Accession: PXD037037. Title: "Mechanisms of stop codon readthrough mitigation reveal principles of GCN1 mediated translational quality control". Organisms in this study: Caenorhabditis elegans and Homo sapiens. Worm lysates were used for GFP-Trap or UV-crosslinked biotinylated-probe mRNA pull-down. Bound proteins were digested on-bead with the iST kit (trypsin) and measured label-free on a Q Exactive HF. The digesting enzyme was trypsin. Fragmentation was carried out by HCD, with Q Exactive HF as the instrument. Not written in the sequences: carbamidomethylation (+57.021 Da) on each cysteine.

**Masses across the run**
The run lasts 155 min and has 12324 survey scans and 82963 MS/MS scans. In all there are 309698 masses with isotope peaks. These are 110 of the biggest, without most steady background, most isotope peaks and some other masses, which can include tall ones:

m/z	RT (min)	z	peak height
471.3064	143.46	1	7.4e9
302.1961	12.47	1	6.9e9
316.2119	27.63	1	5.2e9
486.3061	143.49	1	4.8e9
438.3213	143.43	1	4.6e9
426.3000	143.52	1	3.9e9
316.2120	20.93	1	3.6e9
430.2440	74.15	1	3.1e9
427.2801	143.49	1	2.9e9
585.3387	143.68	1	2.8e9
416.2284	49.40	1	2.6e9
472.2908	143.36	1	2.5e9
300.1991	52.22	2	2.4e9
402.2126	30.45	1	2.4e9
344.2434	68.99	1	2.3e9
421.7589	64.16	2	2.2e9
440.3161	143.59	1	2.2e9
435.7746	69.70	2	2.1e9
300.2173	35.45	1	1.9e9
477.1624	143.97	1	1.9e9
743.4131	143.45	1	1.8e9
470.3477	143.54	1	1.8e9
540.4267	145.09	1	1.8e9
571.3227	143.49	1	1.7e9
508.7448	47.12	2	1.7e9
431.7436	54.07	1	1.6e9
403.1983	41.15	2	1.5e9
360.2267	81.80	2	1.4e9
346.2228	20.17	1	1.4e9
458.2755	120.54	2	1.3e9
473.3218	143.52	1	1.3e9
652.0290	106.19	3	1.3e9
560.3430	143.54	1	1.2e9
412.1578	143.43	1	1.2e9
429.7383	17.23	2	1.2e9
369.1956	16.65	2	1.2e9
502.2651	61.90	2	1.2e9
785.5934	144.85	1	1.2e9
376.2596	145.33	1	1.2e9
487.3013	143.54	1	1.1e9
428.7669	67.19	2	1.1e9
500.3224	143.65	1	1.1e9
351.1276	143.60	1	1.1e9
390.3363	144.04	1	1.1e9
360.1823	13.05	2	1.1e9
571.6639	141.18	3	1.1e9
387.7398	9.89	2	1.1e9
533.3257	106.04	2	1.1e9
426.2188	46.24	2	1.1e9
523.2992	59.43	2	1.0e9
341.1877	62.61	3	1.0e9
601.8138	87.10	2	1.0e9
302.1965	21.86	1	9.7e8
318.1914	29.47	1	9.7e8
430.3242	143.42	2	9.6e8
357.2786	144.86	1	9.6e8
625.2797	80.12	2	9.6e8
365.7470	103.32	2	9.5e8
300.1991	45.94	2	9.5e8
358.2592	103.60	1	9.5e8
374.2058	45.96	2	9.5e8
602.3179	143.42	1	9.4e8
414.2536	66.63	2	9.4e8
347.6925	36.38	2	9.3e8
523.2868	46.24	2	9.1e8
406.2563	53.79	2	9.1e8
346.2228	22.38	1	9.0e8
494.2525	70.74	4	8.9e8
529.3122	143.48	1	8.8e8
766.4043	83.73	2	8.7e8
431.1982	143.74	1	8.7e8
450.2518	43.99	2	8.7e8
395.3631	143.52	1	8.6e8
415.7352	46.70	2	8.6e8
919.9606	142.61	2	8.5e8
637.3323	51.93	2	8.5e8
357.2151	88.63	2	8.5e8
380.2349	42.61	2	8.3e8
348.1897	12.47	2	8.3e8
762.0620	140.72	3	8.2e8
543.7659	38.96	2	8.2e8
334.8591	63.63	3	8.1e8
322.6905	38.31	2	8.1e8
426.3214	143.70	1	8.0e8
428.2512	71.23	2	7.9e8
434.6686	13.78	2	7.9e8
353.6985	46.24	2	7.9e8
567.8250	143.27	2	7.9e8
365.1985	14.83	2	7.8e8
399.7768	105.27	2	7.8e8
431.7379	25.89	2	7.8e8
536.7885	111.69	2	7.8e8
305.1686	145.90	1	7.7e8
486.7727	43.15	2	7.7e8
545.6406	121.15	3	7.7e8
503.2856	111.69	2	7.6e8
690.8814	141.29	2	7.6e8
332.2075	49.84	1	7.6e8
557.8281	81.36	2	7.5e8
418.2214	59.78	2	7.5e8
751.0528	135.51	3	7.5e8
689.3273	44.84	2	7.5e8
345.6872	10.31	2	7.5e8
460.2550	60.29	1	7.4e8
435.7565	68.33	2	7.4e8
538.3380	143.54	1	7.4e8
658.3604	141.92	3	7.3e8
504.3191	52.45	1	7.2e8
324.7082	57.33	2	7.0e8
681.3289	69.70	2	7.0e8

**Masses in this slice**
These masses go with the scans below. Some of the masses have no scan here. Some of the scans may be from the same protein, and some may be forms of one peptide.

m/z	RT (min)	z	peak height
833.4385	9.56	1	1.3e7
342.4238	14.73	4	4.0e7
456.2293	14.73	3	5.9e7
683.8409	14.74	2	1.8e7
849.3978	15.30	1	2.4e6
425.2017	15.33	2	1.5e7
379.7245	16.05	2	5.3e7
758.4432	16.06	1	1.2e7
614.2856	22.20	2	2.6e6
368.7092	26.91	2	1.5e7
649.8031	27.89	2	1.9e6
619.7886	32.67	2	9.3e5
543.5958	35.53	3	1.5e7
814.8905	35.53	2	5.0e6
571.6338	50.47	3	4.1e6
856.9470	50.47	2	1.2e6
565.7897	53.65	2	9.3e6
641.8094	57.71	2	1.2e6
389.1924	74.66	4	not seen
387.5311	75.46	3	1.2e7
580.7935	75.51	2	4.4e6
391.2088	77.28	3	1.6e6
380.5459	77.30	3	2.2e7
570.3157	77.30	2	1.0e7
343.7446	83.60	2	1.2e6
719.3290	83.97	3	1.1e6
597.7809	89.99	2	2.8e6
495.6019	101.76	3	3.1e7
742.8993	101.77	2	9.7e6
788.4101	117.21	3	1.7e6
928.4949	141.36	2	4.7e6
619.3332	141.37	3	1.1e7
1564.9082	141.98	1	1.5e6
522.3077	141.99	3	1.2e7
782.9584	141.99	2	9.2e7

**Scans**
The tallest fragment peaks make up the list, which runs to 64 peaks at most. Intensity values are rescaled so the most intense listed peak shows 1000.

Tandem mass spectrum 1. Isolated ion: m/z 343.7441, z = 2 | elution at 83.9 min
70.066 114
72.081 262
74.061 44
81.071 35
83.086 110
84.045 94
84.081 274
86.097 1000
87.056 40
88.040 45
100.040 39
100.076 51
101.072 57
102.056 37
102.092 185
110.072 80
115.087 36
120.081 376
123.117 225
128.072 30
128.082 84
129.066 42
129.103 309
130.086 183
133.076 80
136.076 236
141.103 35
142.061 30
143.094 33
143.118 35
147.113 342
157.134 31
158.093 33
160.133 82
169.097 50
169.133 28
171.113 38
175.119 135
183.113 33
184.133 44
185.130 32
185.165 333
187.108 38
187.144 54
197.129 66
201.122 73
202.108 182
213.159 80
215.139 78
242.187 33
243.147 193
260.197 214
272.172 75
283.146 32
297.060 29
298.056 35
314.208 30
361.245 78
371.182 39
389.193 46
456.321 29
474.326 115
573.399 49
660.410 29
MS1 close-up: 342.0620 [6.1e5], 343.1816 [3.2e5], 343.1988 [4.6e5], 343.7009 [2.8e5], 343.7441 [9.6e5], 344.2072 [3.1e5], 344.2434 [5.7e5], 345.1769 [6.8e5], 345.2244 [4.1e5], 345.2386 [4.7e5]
Peak annotations: nothing assigned
Proposed peptides: no confident match

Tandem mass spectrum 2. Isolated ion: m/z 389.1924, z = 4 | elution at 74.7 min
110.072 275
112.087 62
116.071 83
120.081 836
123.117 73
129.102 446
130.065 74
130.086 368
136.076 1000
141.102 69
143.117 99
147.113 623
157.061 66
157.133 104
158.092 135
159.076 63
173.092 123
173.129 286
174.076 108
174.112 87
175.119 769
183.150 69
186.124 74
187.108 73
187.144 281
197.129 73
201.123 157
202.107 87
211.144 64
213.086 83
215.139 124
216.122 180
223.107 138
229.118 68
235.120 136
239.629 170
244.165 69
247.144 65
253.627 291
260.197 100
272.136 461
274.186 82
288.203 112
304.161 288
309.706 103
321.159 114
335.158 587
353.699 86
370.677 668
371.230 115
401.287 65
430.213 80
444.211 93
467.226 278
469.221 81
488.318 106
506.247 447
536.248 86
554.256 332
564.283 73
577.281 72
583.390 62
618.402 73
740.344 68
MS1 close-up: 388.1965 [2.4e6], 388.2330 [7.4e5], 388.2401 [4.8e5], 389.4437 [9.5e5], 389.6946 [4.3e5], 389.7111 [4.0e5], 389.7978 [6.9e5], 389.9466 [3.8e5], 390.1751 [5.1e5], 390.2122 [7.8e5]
Peak annotations: y1 +R 175.119, y2 +E 304.161, y3 +Y 467.226, y4 +S 554.256, b2 +RD 272.136, b4 +PH 506.247, b4 2+ 253.627, b5 2+ +Y 335.158, b6 +A 740.344, b6 2+ 370.677, b7 2+ +F 444.211, y1-NH3 158.092, y4-H2O 536.248, int. LS-CO 173.129, int. LS 201.123, int. DP 213.086, int. PH 235.120, int. PHYA 469.221, imm(H) 110.072, imm(R-NH3) 112.087, imm(F) 120.081, imm(Y) 136.076
Proposed peptides:
* RDPHYAFLSYER: very strong

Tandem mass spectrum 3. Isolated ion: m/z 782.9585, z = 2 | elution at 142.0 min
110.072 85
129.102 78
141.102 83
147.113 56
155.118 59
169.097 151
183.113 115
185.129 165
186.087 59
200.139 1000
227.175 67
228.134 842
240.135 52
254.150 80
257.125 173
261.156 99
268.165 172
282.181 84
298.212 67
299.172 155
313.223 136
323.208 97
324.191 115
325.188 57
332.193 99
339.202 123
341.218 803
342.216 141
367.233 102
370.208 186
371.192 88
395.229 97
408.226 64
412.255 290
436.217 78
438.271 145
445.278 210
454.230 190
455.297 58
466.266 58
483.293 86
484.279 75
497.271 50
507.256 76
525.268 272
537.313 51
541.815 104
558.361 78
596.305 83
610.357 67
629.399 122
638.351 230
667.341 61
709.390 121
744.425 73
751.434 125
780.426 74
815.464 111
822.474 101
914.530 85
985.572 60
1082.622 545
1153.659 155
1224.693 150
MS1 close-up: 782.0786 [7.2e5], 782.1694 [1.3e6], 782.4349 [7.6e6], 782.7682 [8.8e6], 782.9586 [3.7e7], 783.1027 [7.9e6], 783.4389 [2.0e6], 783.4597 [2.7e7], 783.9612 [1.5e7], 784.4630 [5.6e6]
Peak annotations: y1 +K 147.113, y2 +N 261.156, y3 +A 332.193, y4 +L 445.278, y5 +I 558.361, y6 +A 629.399, y7 +D 744.425, y8 +A 815.464, y9 +V 914.530, y10 +A 985.572, y11 +P 1082.622, y11 2+ 541.815, y12 +A 1153.659, y13 +A 1224.693, b2 +NL 228.134, b3 +L 341.218, b4 +A 412.255, b5 +A 483.293, y1-H2O 129.102, y10-H2O 2+ 484.279, b3-H2O 323.208, b3-NH3 324.191, b4-NH3 395.229, b5-NH3 466.266, a2 200.139, a3 313.223, a5 455.297, int. AP-CO 141.102, int. AP 169.097, int. LA 185.129, int. AN 186.087, int. LL 227.175, int. AAP 240.135, int. PAV 268.165, int. LLA 298.212, int. LAN 299.172, int. APAV 339.202, int. ADAI 371.192, int. PAVAD 454.230, int. PAVADA 525.268
Proposed peptides:
* NLLAAPAVADAILANK: very strong

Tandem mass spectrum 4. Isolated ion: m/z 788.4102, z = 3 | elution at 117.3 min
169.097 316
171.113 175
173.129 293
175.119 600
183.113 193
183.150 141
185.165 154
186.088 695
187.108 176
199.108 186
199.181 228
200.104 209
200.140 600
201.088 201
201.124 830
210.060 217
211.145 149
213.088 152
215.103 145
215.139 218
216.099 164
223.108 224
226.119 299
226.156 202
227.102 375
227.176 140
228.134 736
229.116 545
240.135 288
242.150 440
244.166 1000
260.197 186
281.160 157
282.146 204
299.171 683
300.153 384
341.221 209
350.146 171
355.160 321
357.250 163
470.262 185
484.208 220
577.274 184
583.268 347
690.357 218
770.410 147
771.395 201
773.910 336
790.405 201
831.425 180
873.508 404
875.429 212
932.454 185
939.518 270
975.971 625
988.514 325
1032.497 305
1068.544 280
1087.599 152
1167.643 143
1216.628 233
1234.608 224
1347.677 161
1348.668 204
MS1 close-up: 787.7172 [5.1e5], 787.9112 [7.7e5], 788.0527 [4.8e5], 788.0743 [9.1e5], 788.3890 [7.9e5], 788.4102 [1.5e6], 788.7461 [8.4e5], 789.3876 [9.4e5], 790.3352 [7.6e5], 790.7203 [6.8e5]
Peak annotations: nothing assigned
Proposed peptides: not identified

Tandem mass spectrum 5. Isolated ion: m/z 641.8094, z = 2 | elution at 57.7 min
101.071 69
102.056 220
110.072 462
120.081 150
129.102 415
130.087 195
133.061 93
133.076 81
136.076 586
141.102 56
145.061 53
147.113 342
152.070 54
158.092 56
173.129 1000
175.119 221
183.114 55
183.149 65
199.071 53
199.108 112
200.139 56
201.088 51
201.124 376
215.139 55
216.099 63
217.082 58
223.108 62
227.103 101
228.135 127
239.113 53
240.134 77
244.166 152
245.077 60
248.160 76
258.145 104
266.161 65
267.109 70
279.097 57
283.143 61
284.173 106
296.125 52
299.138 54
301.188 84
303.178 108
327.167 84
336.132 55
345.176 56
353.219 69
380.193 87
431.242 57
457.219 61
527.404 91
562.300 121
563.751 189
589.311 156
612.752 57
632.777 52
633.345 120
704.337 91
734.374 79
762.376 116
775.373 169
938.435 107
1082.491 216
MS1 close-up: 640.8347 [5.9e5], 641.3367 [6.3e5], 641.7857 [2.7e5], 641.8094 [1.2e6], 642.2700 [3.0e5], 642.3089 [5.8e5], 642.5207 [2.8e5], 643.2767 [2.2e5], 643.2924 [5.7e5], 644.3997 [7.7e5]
Peak annotations: y1 +K 147.113, y2 +H 284.173, y3 +F 431.242, y5 +GT 589.311, y6 +D 704.337, y7 +A 775.373, y8 +Y 938.435, y10 +GS 1082.491, b2 +SL 201.124, b3 +G 258.145, b4 +S 345.176, y1-H2O 129.102, y1-NH3 130.087, y2-H2O 266.161, b2-H2O 183.114, b3-H2O 240.134, b4-H2O 327.167, a2 173.129, int. GS 145.061, imm(H) 110.072, imm(F) 120.081, imm(Y) 136.076
Proposed peptides:
* SLGSYADGTFHK: very strong

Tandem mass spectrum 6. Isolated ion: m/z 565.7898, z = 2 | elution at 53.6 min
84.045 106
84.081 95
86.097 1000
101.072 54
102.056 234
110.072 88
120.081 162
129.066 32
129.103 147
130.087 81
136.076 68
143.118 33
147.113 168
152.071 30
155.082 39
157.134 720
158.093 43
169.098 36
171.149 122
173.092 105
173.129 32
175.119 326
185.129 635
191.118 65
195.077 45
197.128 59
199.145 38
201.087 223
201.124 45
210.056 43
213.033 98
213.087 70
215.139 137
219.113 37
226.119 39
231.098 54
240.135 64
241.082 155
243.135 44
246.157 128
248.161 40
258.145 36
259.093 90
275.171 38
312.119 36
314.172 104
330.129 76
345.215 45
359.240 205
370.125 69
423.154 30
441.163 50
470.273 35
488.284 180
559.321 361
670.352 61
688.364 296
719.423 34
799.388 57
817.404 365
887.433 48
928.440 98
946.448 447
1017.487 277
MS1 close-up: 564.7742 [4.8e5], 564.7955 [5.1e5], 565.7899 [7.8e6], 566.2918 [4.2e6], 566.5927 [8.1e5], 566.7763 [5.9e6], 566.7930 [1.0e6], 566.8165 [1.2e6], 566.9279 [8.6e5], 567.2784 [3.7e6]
Peak annotations: y1 +R 175.119, y2 +A 246.157, y3 +L 359.240, y4 +E 488.284, y5 +A 559.321, y6 +E 688.364, y7 +E 817.404, y8 +E 946.448, y9 +A 1017.487, b2 +LA 185.129, b3 +E 314.172, y1-NH3 158.093, y4-H2O 470.273, y6-H2O 670.352, y7-H2O 799.388, y8-H2O 928.440, a2 157.134, int. AE-CO 173.092, int. AE 201.087, int. EL-CO 215.139, int. EE-CO 231.098, int. EE-H2O 241.082, int. EL 243.135, int. EE 259.093, int. AEE-H2O 312.119, int. AEE 330.129, imm(E-H2O) 84.045, imm(L/I) 86.097, imm(E) 102.056
Proposed peptides:
* LAEEEAELAR: very strong

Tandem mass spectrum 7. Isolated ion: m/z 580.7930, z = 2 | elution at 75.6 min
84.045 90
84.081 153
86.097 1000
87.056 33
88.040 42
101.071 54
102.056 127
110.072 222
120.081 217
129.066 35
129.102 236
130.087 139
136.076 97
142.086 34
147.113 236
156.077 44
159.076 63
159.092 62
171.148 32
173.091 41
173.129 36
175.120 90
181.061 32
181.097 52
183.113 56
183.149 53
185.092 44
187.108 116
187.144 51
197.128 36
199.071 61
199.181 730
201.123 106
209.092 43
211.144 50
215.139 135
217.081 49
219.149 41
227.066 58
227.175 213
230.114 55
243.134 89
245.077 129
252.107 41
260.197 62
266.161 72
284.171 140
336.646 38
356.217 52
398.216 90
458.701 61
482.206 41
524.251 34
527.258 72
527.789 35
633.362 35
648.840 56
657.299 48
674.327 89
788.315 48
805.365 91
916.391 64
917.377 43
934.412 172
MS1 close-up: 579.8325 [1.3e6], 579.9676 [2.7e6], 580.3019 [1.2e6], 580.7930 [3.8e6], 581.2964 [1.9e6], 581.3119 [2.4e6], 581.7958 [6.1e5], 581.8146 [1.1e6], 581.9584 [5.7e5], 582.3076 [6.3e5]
Peak annotations: y1 +K 147.113, y2 +H 284.171, y3 +N 398.216, y4 +E 527.258, y5 +F 674.327, y6 +M 805.365, y7 +E 934.412, y8 2+ +I 524.251, b2 +LI 227.175, b3 +E 356.217, y1-H2O 129.102, y1-NH3 130.087, y2-H2O 266.161, y5-NH3 657.299, y7-H2O 916.391, y7-NH3 917.377, y7-H2O 2+ 458.701, a2 199.181, int. IE-CO 215.139, int. IE 243.134, int. NH 252.107, imm(E-H2O) 84.045, imm(K-NH3) 84.081, imm(L/I) 86.097, imm(N) 87.056, imm(E) 102.056, imm(H) 110.072, imm(F) 120.081
Proposed peptides:
* LIEMFENHK: very strong

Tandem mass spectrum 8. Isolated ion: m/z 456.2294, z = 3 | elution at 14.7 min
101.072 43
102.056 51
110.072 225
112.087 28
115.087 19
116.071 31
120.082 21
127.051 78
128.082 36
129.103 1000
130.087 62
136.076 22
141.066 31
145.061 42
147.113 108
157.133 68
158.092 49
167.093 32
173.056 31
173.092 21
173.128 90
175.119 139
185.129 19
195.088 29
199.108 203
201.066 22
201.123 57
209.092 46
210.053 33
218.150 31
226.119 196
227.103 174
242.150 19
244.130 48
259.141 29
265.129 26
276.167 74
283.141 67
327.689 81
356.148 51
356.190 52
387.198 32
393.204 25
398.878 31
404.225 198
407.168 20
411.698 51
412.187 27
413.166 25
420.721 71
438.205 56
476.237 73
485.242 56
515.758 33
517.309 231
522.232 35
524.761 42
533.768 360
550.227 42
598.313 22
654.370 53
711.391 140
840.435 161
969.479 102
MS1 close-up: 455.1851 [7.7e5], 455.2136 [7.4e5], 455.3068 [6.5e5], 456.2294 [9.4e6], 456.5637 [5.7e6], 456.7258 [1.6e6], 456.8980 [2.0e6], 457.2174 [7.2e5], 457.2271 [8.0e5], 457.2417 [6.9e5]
Peak annotations: y1 +R 175.119, y2 +T 276.167, y3 +Q 404.225, y4 +L 517.309, y5 +H 654.370, y5 2+ 327.689, y6 +G 711.391, y7 +E 840.435, y7 2+ 420.721, y8 +E 969.479, y8 2+ 485.242, y9 2+ +P 533.768, y10 3+ +K 398.878, b2 +GD 173.056, y1-NH3 158.092, y2-NH3 259.141, y3-NH3 387.198, y8-H2O 2+ 476.237, y9-H2O 2+ 524.761, b3-H2O 283.141, a2 145.061, int. GH-CO 167.093, int. GH 195.088, int. PE-CO 199.108, int. PE-H2O 209.092, int. PE 227.103, int. LQ 242.150, int. DK 244.130, int. PEE 356.148, int. PEEG 413.166, int. PEEGH 550.227, imm(Q) 101.072, imm(E) 102.056, imm(H) 110.072, imm(R-NH3) 112.087
Proposed peptides:
* GDKPEEGHLQTR: very strong

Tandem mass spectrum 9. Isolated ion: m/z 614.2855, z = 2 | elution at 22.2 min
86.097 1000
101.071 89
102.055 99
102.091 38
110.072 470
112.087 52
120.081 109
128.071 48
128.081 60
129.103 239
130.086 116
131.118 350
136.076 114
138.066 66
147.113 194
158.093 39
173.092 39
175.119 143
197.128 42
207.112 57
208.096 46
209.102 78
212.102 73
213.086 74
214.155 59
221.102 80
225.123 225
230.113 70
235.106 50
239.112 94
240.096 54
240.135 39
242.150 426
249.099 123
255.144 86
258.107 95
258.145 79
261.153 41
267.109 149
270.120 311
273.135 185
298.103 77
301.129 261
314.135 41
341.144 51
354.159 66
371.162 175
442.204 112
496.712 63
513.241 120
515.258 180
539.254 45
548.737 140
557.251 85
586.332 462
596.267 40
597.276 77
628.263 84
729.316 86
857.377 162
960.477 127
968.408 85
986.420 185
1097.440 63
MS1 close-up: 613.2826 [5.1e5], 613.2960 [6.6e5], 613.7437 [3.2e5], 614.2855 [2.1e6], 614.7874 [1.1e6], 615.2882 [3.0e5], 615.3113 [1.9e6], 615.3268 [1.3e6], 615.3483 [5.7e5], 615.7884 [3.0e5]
Peak annotations: y2 +HN 270.120, y3 +T 371.162, y4 +A 442.204, y5 +A 513.241, y6 +D 628.263, y7 +T 729.316, y9 +GA 857.377, y10 +E 986.420, b2 +IQ 242.150, y10-H2O 968.408, y11-NH3 1097.440, y11-H2O 2+ 548.737, b2-NH3 225.123, b11-H2O 2+ 539.254, a2 214.155, int. AT 173.092, int. GAT-H2O 212.102, int. TH-H2O 221.102, int. GAT 230.113, int. TH 239.112, int. QE-H2O 240.096, int. QE 258.107, imm(L/I) 86.097, imm(Q) 101.071, imm(E) 102.055, imm(H) 110.072
Proposed peptides:
* IQEGATDAATHN: very strong

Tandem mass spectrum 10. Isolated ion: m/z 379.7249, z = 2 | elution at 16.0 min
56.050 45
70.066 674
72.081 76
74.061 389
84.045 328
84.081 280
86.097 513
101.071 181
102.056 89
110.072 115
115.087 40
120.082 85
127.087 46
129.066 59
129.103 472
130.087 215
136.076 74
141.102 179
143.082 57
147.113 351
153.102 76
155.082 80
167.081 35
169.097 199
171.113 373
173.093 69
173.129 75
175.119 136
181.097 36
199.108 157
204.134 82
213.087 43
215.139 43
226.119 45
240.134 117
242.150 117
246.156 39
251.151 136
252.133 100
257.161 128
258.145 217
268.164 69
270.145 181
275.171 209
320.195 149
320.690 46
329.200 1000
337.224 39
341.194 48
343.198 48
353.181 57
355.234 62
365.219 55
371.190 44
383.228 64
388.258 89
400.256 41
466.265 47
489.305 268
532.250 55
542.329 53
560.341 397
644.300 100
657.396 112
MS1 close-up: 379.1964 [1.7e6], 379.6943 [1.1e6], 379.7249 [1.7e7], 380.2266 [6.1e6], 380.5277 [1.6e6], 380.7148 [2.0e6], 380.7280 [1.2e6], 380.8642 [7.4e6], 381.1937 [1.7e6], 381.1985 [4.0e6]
Peak annotations: y1 +K 147.113, y2 +Q 275.171, y3 +I 388.258, y4 +T 489.305, y5 +A 560.341, y6 +P 657.396, y6 2+ 329.200, b2 +TP 199.108, b3 +A 270.145, b4 +T 371.190, y1-H2O 129.103, y1-NH3 130.087, y2-H2O 257.161, y2-NH3 258.145, y5-H2O 542.329, y6-H2O 2+ 320.195, y6-NH3 2+ 320.690, b2-H2O 181.097, b3-H2O 252.133, b4-H2O 353.181, b5-H2O 466.265, a1 74.061, a2 171.113, a3 242.150, a4 343.198, int. PA-CO 141.102, int. AT-H2O 155.082, int. PA 169.097, int. AT 173.093, int. TI 215.139, int. PATI 383.228, imm(P) 70.066, imm(Q-NH3) 84.045, imm(K-NH3) 84.081, imm(L/I) 86.097, imm(Q) 101.071
Proposed peptides:
* TPATIQK: very strong

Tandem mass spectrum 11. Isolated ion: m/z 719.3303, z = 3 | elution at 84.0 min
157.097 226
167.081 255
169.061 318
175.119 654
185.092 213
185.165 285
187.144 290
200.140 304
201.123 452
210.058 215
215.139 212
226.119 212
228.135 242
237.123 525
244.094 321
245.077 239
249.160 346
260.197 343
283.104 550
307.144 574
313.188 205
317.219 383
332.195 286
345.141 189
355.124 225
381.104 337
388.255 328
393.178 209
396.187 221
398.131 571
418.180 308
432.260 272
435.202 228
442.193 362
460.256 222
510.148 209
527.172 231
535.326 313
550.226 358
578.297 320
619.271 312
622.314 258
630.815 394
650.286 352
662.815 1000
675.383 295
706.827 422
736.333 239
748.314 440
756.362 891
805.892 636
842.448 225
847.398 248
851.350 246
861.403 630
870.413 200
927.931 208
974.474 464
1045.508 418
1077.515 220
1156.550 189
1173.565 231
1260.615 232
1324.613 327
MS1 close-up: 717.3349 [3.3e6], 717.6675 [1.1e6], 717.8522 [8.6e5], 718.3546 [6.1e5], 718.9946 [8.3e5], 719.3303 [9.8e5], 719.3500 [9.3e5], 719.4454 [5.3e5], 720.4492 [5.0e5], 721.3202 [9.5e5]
Peak annotations: y2 +CK 307.144, y3 +Q 435.202, y4 +D 550.226, y6 +SV 736.333, y7 +D 851.350, y10 2+ +REY 650.286, y11 2+ +I 706.827, y12 2+ +V 756.362, y13 2+ +V 805.892, y14 2+ +E 870.413, y15 2+ +D 927.931, y3-NH3 418.180, y14-H2O 2+ 861.403, b2-H2O 169.061, b3-H2O 283.104, b4-H2O 398.131, b5-H2O 527.172
Proposed peptides:
* EGNDEVVIREYDSVDQCK via the M+1 peak: very strong

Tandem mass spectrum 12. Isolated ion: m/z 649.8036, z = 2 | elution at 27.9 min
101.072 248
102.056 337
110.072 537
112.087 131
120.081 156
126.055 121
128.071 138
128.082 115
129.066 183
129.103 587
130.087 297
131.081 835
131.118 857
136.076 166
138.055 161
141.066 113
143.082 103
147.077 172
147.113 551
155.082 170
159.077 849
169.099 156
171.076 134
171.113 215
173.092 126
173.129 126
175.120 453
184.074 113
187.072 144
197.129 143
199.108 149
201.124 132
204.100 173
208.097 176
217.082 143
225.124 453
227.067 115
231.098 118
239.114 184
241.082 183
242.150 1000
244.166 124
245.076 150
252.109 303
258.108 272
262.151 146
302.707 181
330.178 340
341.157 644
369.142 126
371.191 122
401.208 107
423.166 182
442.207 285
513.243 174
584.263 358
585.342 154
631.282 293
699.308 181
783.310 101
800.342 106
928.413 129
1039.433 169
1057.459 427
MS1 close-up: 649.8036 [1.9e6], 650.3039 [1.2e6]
Compared with scan 9, this peptide measures about 71.04 Da heavier. The peaks in common include scan 9's b2. Shifted by that mass: scan 9's y2 to 341.157 (y3 here), y3 to 442.207 (y4 here), y4 to 513.243 (y5 here), y6 to 699.308 (y7 here), y7 to 800.342 (y8 here).
Peak annotations: y2 +NA 204.100, y3 +H 341.157, y4 +T 442.207, y5 +A 513.243, y7 +DA 699.308, y8 +T 800.342, y10 +GA 928.413, y11 +E 1057.459, b2 +IQ 242.150, b3 +E 371.191, y2-NH3 187.072, y11-H2O 1039.433, y12-H2O 2+ 584.263, b2-NH3 225.124, int. EGA 258.108, imm(Q) 101.072, imm(E) 102.056, imm(H) 110.072
Proposed peptides:
* IQEGATDAATHNA: very strong

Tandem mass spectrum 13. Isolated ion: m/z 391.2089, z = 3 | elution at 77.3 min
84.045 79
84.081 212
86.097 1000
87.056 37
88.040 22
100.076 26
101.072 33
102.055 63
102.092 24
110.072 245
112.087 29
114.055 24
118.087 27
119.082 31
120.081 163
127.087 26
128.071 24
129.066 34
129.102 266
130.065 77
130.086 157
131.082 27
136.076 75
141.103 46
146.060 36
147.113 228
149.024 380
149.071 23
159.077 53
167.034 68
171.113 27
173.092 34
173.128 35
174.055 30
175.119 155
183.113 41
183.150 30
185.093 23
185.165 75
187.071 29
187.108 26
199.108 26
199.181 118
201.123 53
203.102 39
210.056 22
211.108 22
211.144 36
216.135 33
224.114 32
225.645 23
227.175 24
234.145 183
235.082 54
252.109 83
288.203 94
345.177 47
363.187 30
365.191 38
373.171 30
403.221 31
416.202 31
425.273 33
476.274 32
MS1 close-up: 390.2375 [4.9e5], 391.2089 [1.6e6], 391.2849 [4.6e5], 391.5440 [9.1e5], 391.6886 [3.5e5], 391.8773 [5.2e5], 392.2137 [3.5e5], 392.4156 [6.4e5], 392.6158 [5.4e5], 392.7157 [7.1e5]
Peak annotations: y1 +K 147.113, y2 +S 234.145, y3 +E 363.187, y4 +L 476.274, y6 2+ +HW[Dioxidation] 416.202, b2 +LL 227.175, y1-H2O 129.102, y1-NH3 130.086, y2-H2O 216.135, y3-H2O 345.177, y3-H2O 2+ 173.092, a2 199.181, int. NH-CO 224.114, int. NH 252.109, int. LNH 365.191, imm(E-H2O) 84.045, imm(K-NH3) 84.081, imm(L/I) 86.097, imm(N) 87.056, imm(E) 102.055, imm(H) 110.072
Proposed peptides:
* LLNHW[Dioxidation]LESK: strong

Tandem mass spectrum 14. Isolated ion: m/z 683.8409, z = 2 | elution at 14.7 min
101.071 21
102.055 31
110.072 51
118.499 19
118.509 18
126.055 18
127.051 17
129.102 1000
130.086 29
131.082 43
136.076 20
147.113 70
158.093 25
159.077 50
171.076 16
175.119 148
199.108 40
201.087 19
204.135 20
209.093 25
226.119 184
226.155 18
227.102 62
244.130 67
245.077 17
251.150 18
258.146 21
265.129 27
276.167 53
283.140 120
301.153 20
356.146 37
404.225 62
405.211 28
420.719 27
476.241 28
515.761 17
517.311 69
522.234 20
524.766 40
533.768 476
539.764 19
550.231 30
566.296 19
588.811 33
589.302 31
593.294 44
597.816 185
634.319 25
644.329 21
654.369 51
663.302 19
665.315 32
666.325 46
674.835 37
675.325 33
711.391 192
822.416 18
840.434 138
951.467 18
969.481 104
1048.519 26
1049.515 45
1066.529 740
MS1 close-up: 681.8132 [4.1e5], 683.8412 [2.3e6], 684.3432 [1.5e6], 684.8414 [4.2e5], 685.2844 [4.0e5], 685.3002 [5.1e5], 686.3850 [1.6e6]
Same neutral mass as scan 8, at another charge and at about the same time. Shared peaks include scan 8's y3, y4, y5, y6, y7, y7 2+, y8 and y9 2+.
Peak annotations: y1 +R 175.119, y2 +T 276.167, y3 +Q 404.225, y4 +L 517.311, y5 +H 654.369, y6 +G 711.391, y7 +E 840.434, y7 2+ 420.719, y8 +E 969.481, y9 +P 1066.529, y9 2+ 533.768, y10 2+ +K 597.816, b3 +GDK 301.153, y1-NH3 158.093, y7-H2O 822.416, y8-H2O 951.467, y8-H2O 2+ 476.241, y9-H2O 1048.519, y9-H2O 2+ 524.766, y10-H2O 2+ 588.811, y10-NH3 2+ 589.302, b3-H2O 283.140, p-H2O 2+ 674.835, p-NH3 2+ 675.325, int. PE-CO 199.108, int. PE-H2O 209.093, int. KP 226.155, int. PE 227.102, int. DK 244.130, int. HL 251.150, int. PEE 356.146, imm(Q) 101.071, imm(E) 102.055, imm(H) 110.072
Proposed peptides:
* GDKPEEGHLQTR: very strong

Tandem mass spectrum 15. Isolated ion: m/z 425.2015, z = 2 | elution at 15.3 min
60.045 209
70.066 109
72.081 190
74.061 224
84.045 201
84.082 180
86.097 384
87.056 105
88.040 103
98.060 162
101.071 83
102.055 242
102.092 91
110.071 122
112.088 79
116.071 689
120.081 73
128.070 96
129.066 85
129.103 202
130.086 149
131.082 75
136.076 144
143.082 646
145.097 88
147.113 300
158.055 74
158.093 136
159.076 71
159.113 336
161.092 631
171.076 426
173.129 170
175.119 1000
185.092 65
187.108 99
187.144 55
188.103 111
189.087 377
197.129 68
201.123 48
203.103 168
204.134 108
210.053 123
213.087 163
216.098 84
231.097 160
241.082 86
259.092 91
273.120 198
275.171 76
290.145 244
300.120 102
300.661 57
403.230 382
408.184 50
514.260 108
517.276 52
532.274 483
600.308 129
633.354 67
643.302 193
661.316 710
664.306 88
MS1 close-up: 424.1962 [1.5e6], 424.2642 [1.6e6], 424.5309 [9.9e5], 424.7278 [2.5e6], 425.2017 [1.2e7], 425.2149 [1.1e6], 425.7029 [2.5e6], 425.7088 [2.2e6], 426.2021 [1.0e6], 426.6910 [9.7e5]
Peak annotations: y1 +K 147.113, y2 +Q 275.171, y3 +Q 403.230, y4 +E 532.274, y5 +E 661.316, b2 +TS 189.087, y1-H2O 129.103, y1-NH3 130.086, y4-H2O 514.260, y5-H2O 643.302, b2-H2O 171.076, b3-H2O 300.120, a1 74.061, a2 161.092, imm(S) 60.045, imm(E-H2O) 84.045, imm(K-NH3) 84.082, imm(Q) 101.071, imm(E) 102.055
Proposed peptides:
* TSEEQQK: very strong

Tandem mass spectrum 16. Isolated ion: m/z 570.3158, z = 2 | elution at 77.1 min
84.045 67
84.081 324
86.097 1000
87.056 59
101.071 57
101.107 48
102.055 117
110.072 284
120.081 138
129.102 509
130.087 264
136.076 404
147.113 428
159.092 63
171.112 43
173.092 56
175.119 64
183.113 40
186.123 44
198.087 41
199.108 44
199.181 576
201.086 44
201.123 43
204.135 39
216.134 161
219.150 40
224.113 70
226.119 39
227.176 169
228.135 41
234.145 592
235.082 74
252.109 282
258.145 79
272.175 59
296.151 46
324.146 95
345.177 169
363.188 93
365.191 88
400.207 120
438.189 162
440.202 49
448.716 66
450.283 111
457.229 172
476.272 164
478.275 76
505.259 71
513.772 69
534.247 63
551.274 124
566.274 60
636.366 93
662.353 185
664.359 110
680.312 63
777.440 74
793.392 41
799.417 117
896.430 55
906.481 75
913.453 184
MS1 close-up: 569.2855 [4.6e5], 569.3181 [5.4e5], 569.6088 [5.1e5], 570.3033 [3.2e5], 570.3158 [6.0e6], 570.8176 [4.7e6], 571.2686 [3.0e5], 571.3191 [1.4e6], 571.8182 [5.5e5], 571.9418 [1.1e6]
Compared with scan 13, the neutral mass is about 31.99 Da lighter. Shared peaks include scan 13's b2, y1, y2, y3 and y4. Moved by the same mass, divided by the ion's charge: scan 13's y6 2+ to 400.207.
Peak annotations: y1 +K 147.113, y2 +S 234.145, y3 +E 363.188, y4 +L 476.272, y5 +W 662.353, y6 +H 799.417, y6 2+ 400.207, y7 +N 913.453, y7 2+ 457.229, y8 2+ +L 513.772, b2 +LL 227.176, b4 +NH 478.275, b5 +W 664.359, b6 +L 777.440, b7 +E 906.481, y1-H2O 129.102, y1-NH3 130.087, y2-H2O 216.134, y3-H2O 345.177, y7-NH3 896.430, y7-NH3 2+ 448.716, y8-NH3 2+ 505.259, a2 199.181, a4 450.283, a5 636.366, int. NH-CO 224.113, int. LN 228.135, int. NH 252.109, int. HW-CO 296.151, int. HW 324.146, int. LNH 365.191, int. NHW 438.189, int. LNHW 551.274, int. HWLE 566.274, imm(E-H2O) 84.045, imm(K-NH3) 84.081, imm(L/I) 86.097, imm(N) 87.056, imm(K) 101.107, imm(E) 102.055, imm(H) 110.072, imm(W) 159.092
Proposed peptides:
* LLNHWLESK: very strong

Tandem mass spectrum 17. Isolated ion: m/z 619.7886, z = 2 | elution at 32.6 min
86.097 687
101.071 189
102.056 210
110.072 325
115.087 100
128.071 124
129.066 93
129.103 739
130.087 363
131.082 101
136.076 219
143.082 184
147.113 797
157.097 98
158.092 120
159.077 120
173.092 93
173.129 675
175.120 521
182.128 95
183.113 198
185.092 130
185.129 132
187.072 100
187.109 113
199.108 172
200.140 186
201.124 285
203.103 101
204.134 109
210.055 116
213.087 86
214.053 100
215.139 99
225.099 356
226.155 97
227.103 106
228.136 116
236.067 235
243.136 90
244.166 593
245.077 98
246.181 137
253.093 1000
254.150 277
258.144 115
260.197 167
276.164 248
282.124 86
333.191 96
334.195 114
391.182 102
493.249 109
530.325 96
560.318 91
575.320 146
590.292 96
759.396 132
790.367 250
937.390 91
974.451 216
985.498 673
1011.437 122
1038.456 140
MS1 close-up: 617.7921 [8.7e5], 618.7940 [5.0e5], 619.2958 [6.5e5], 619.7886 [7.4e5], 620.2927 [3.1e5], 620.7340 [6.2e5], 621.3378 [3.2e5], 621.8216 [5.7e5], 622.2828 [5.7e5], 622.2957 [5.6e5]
Peak annotations: y1 +R 175.120, y5 560.318, y7 +DD 790.367, y8 +M[Oxidation] 937.390, y9 +T 1038.456, b2 +TV 201.124, y1-NH3 158.092, y9-CH4SO 974.451, b2-H2O 183.113, a2 173.129, imm(L/I) 86.097
Proposed peptides:
* TVTM[Oxidation]DDNASLR: moderate

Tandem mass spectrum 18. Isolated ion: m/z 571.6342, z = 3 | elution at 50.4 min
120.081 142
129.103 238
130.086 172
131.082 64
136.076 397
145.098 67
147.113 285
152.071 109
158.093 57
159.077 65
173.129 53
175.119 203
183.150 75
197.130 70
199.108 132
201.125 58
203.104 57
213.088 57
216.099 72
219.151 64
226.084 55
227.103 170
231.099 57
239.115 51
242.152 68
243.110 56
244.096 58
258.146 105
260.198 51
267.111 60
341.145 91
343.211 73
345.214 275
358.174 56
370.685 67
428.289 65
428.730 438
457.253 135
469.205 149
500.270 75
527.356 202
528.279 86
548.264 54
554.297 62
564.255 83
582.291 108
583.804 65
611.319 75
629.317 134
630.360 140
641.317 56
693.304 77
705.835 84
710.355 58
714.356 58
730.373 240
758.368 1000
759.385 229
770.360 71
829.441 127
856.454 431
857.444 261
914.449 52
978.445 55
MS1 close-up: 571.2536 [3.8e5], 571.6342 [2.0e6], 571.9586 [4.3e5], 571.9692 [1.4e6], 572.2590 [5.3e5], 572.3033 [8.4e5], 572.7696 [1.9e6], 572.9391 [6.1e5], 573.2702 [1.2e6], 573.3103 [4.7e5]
Peak annotations: y1 +K 147.113, y5 630.360, y7 +PE 856.454, y7 2+ 428.730, b4 528.279, b5 +T 629.317, b6 +E 758.368, b7 +V 857.444, y1-H2O 129.103, y1-NH3 130.086, y2-NH3 258.146, b5-H2O 611.319, b6-H2O 2+ 370.685, a6 730.373, a7 829.441, int. VP 197.130, int. PE-CO 199.108, int. ET-CO 203.104, int. ET-H2O 213.088, int. PE 227.103, int. ET 231.099, int. QL 242.152, int. NQ 243.110, int. PEN 341.145, int. PENQ 469.205, int. PENQL 582.291
Proposed peptides:
* IREETEVPENQLQK: very strong

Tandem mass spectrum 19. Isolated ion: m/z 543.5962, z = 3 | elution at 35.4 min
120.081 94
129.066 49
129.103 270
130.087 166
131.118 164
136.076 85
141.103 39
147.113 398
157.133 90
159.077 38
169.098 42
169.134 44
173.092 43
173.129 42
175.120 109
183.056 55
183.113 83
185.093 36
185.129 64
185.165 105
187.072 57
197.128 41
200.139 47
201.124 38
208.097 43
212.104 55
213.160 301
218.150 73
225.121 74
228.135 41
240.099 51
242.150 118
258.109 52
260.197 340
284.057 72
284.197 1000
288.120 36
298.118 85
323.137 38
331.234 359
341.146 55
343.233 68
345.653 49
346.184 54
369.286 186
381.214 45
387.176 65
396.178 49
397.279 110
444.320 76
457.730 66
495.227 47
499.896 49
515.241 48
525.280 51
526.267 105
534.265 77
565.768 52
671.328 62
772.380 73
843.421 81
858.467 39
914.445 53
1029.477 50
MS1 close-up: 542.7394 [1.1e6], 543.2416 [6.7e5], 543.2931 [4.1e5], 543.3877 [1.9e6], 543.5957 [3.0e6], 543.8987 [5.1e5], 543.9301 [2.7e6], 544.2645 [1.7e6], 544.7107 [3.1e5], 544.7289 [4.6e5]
Compared with scan 12, the neutral mass is about 330.17 Da heavier. Recurring here: that scan's b2. Moved by the same mass: that scan's y2 to 534.265 (y5 here), y3 to 671.328 (y6 here), y4 to 772.380 (y7 here), y5 to 843.421 (y8 here), y7 to 1029.477 (y10 here).
Peak annotations: y1 +K 147.113, y2 +A 218.150, y5 +NAM 534.265, y6 +H 671.328, y7 +T 772.380, y8 +A 843.421, y9 +A 914.445, y9 2+ 457.730, y10 +D 1029.477, y10 2+ 515.241, y11 2+ +T 565.768, b2 +IQ 242.150, y1-H2O 129.103, y1-NH3 130.087, y2-H2O 200.139, y2-NH3 201.124, b2-NH3 225.121, int. EGA-H2O 240.099, int. EGA 258.109, int. ATD 288.120
Proposed peptides:
* IQEGATDAATHNAMAK: very strong

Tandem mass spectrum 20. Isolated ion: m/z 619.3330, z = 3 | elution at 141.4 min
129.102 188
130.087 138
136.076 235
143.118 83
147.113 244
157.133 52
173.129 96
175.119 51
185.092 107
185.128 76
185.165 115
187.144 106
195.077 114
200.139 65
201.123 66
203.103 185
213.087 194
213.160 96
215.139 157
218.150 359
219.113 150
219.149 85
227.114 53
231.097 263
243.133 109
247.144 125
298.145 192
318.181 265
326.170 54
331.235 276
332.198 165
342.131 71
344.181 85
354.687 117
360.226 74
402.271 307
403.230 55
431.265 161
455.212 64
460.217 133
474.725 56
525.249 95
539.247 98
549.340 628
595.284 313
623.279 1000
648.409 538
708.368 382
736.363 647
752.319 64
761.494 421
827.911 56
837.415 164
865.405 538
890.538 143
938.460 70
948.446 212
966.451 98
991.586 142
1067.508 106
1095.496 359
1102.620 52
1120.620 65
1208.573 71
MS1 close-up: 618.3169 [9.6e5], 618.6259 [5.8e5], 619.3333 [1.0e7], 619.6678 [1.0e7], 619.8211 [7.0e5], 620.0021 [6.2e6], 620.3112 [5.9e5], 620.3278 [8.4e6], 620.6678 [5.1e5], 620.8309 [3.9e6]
Peak annotations: y1 +K 147.113, y2 +A 218.150, y3 +L 331.235, y4 +A 402.271, y5 +F 549.340, y6 +V 648.409, y7 +L 761.494, y8 +E 890.538, y9 +T 991.586, y10 +E 1120.620, b4 460.217, b5 +Y 623.279, b6 +I 736.363, b7 +E 865.405, b8 +T 966.451, b9 +E 1095.496, b10 +L 1208.573, y1-H2O 129.102, y1-NH3 130.087, y2-H2O 200.139, y2-NH3 201.123, y10-H2O 1102.620, b2-NH3 227.114, b8-H2O 948.446, b8-H2O 2+ 474.725, b9-H2O 2+ 539.247, a5 595.284, a6 708.368, a7 837.415, a8 938.460, a9 1067.508, int. AL-CO 157.133, int. AL 185.128, int. LV-CO 185.165, int. ET-CO 203.103, int. ET-H2O 213.087, int. LV 213.160, int. IE-CO 215.139, int. FA 219.113, int. VF-CO 219.149, int. ET 231.097, int. IE 243.133, int. VF 247.144, int. VFA 318.181, int. IET-H2O 326.170, int. FAL 332.198, int. IET 344.181, int. LVF 360.226, int. LVFA 431.265, imm(Y) 136.076
Proposed peptides:
* SRESYIETELVFALAK: very strong

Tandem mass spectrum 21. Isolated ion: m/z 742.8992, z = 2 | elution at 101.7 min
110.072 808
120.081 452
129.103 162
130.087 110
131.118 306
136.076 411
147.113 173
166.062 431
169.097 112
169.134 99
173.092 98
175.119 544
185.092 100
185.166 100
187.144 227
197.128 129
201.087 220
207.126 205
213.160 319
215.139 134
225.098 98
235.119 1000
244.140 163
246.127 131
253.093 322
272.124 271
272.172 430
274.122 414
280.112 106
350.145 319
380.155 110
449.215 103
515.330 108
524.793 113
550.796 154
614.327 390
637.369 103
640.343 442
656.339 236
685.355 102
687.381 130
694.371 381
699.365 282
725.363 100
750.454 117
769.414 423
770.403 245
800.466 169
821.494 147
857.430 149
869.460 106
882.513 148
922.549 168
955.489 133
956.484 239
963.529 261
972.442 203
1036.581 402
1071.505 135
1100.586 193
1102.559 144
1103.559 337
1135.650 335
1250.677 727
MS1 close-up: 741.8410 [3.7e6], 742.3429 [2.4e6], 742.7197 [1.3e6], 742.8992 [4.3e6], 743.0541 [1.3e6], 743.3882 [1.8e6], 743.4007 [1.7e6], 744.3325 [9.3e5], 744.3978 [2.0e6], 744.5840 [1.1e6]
Peak annotations: y1 +R 175.119, y5 637.369, y6 +L 750.454, y7 +A 821.494, y9 +NT 1036.581, y10 +V 1135.650, y11 +D 1250.677, y12 2+ +H 694.371, b2 +PH 235.119, b3 +D 350.145, b4 +V 449.215, a2 207.126, imm(H) 110.072, imm(Y) 136.076
Proposed peptides:
* PHDVNTALSVYLR: very strong

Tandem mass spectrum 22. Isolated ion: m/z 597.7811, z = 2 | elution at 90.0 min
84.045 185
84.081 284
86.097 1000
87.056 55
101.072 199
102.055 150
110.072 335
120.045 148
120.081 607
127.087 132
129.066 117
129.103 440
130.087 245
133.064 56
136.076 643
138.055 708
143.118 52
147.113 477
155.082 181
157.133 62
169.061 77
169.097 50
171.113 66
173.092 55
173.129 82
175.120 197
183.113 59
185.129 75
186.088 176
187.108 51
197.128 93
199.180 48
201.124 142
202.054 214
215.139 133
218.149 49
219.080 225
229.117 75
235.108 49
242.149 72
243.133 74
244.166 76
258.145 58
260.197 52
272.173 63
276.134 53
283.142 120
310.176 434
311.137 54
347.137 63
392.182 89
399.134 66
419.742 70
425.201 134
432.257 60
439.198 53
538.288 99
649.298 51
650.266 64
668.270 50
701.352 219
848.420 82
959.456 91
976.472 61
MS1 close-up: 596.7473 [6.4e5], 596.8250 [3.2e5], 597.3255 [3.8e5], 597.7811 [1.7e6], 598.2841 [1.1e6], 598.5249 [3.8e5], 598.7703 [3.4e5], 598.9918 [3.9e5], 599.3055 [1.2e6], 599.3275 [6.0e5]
Peak annotations: y1 +K 147.113, y2 +Y 310.176, y3 +D 425.201, y4 +L 538.288, y5 +Y 701.352, y6 +F 848.420, y7 +Q 976.472, b2 +AM[Oxidation] 219.080, b3 +Q 347.137, y1-H2O 129.103, y1-NH3 130.087, y7-NH3 959.456, b2-CH4SO 155.082, b3-CH4SO 283.142, int. LD-CO 201.124, int. LD 229.117, int. QF 276.134, int. FY 311.137, int. YLD 392.182, int. QFY 439.198, imm(Q-NH3) 84.045, imm(K-NH3) 84.081, imm(L/I) 86.097, imm(Q) 101.072, imm(F) 120.081, imm(Y) 136.076
Proposed peptides:
* AM[Oxidation]QFYLDYK: very strong

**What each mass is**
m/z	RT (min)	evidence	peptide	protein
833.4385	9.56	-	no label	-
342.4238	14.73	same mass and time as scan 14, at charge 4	GDKPEEGHLQTR	chc-1
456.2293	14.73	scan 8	GDKPEEGHLQTR	chc-1
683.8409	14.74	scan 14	GDKPEEGHLQTR	chc-1
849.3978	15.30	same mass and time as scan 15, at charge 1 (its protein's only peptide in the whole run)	TSEEQQK	PNLIPRP1 (rests on one peptide)
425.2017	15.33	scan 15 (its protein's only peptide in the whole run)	TSEEQQK	PNLIPRP1 (rests on one peptide)
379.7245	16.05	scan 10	TPATIQK	chc-1
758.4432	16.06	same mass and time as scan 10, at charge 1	TPATIQK	chc-1
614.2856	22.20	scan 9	IQEGATDAATHN	chc-1
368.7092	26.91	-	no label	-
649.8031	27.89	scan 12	IQEGATDAATHNA	chc-1
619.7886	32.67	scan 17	TVTM[Oxidation]DDNASLR (uncertain)	ajm-1, if the peptide is right
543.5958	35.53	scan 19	IQEGATDAATHNAMAK	chc-1
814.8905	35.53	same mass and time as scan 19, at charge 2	IQEGATDAATHNAMAK	chc-1
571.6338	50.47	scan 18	IREETEVPENQLQK	ajm-1
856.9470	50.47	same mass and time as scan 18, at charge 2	IREETEVPENQLQK	ajm-1
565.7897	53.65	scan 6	LAEEEAELAR	ajm-1
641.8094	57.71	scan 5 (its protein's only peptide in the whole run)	SLGSYADGTFHK	pugs-6 (rests on one peptide)
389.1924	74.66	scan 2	RDPHYAFLSYER	chc-1
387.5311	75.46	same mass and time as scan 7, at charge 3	LIEMFENHK	chc-1
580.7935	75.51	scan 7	LIEMFENHK	chc-1
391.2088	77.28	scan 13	LLNHW[Dioxidation]LESK	chc-1
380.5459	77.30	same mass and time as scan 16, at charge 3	LLNHWLESK	chc-1
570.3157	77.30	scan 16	LLNHWLESK	chc-1
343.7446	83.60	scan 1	no label	-
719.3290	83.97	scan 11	EGNDEVVIREYDSVDQCK via the M+1 peak	ccg-1
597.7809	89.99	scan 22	AM[Oxidation]QFYLDYK	chc-1
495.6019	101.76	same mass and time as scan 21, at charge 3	PHDVNTALSVYLR	chc-1
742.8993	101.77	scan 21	PHDVNTALSVYLR	chc-1
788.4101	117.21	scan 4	no label	-
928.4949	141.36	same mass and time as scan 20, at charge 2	SRESYIETELVFALAK	chc-1
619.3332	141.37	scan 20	SRESYIETELVFALAK	chc-1
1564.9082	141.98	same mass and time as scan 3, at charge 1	NLLAAPAVADAILANK	chc-1
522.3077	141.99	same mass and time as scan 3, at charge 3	NLLAAPAVADAILANK	chc-1
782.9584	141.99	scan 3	NLLAAPAVADAILANK	chc-1

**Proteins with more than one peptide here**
- Scans 2, 3, 7, 8, 9, 10, 12, 13, 14, 16, 19, 20, 21 and 22: 12 peptides of Probable clathrin heavy chain 1 (chc-1, P34574). These scans cover residues 392-398, 467-479, 574-585, 590-605, 700-708, 859-883, 914-925, 1166-1181 and 1409-1417 of its 1681 residues.
- Scans 6 and 18: 2 peptides of Apical junction molecule ajm-1 (ajm-1, A0A1C3NSL9). These scans cover residues 519-528 and 1169-1182 of its 1644 residues. Scan 17 may belong here too.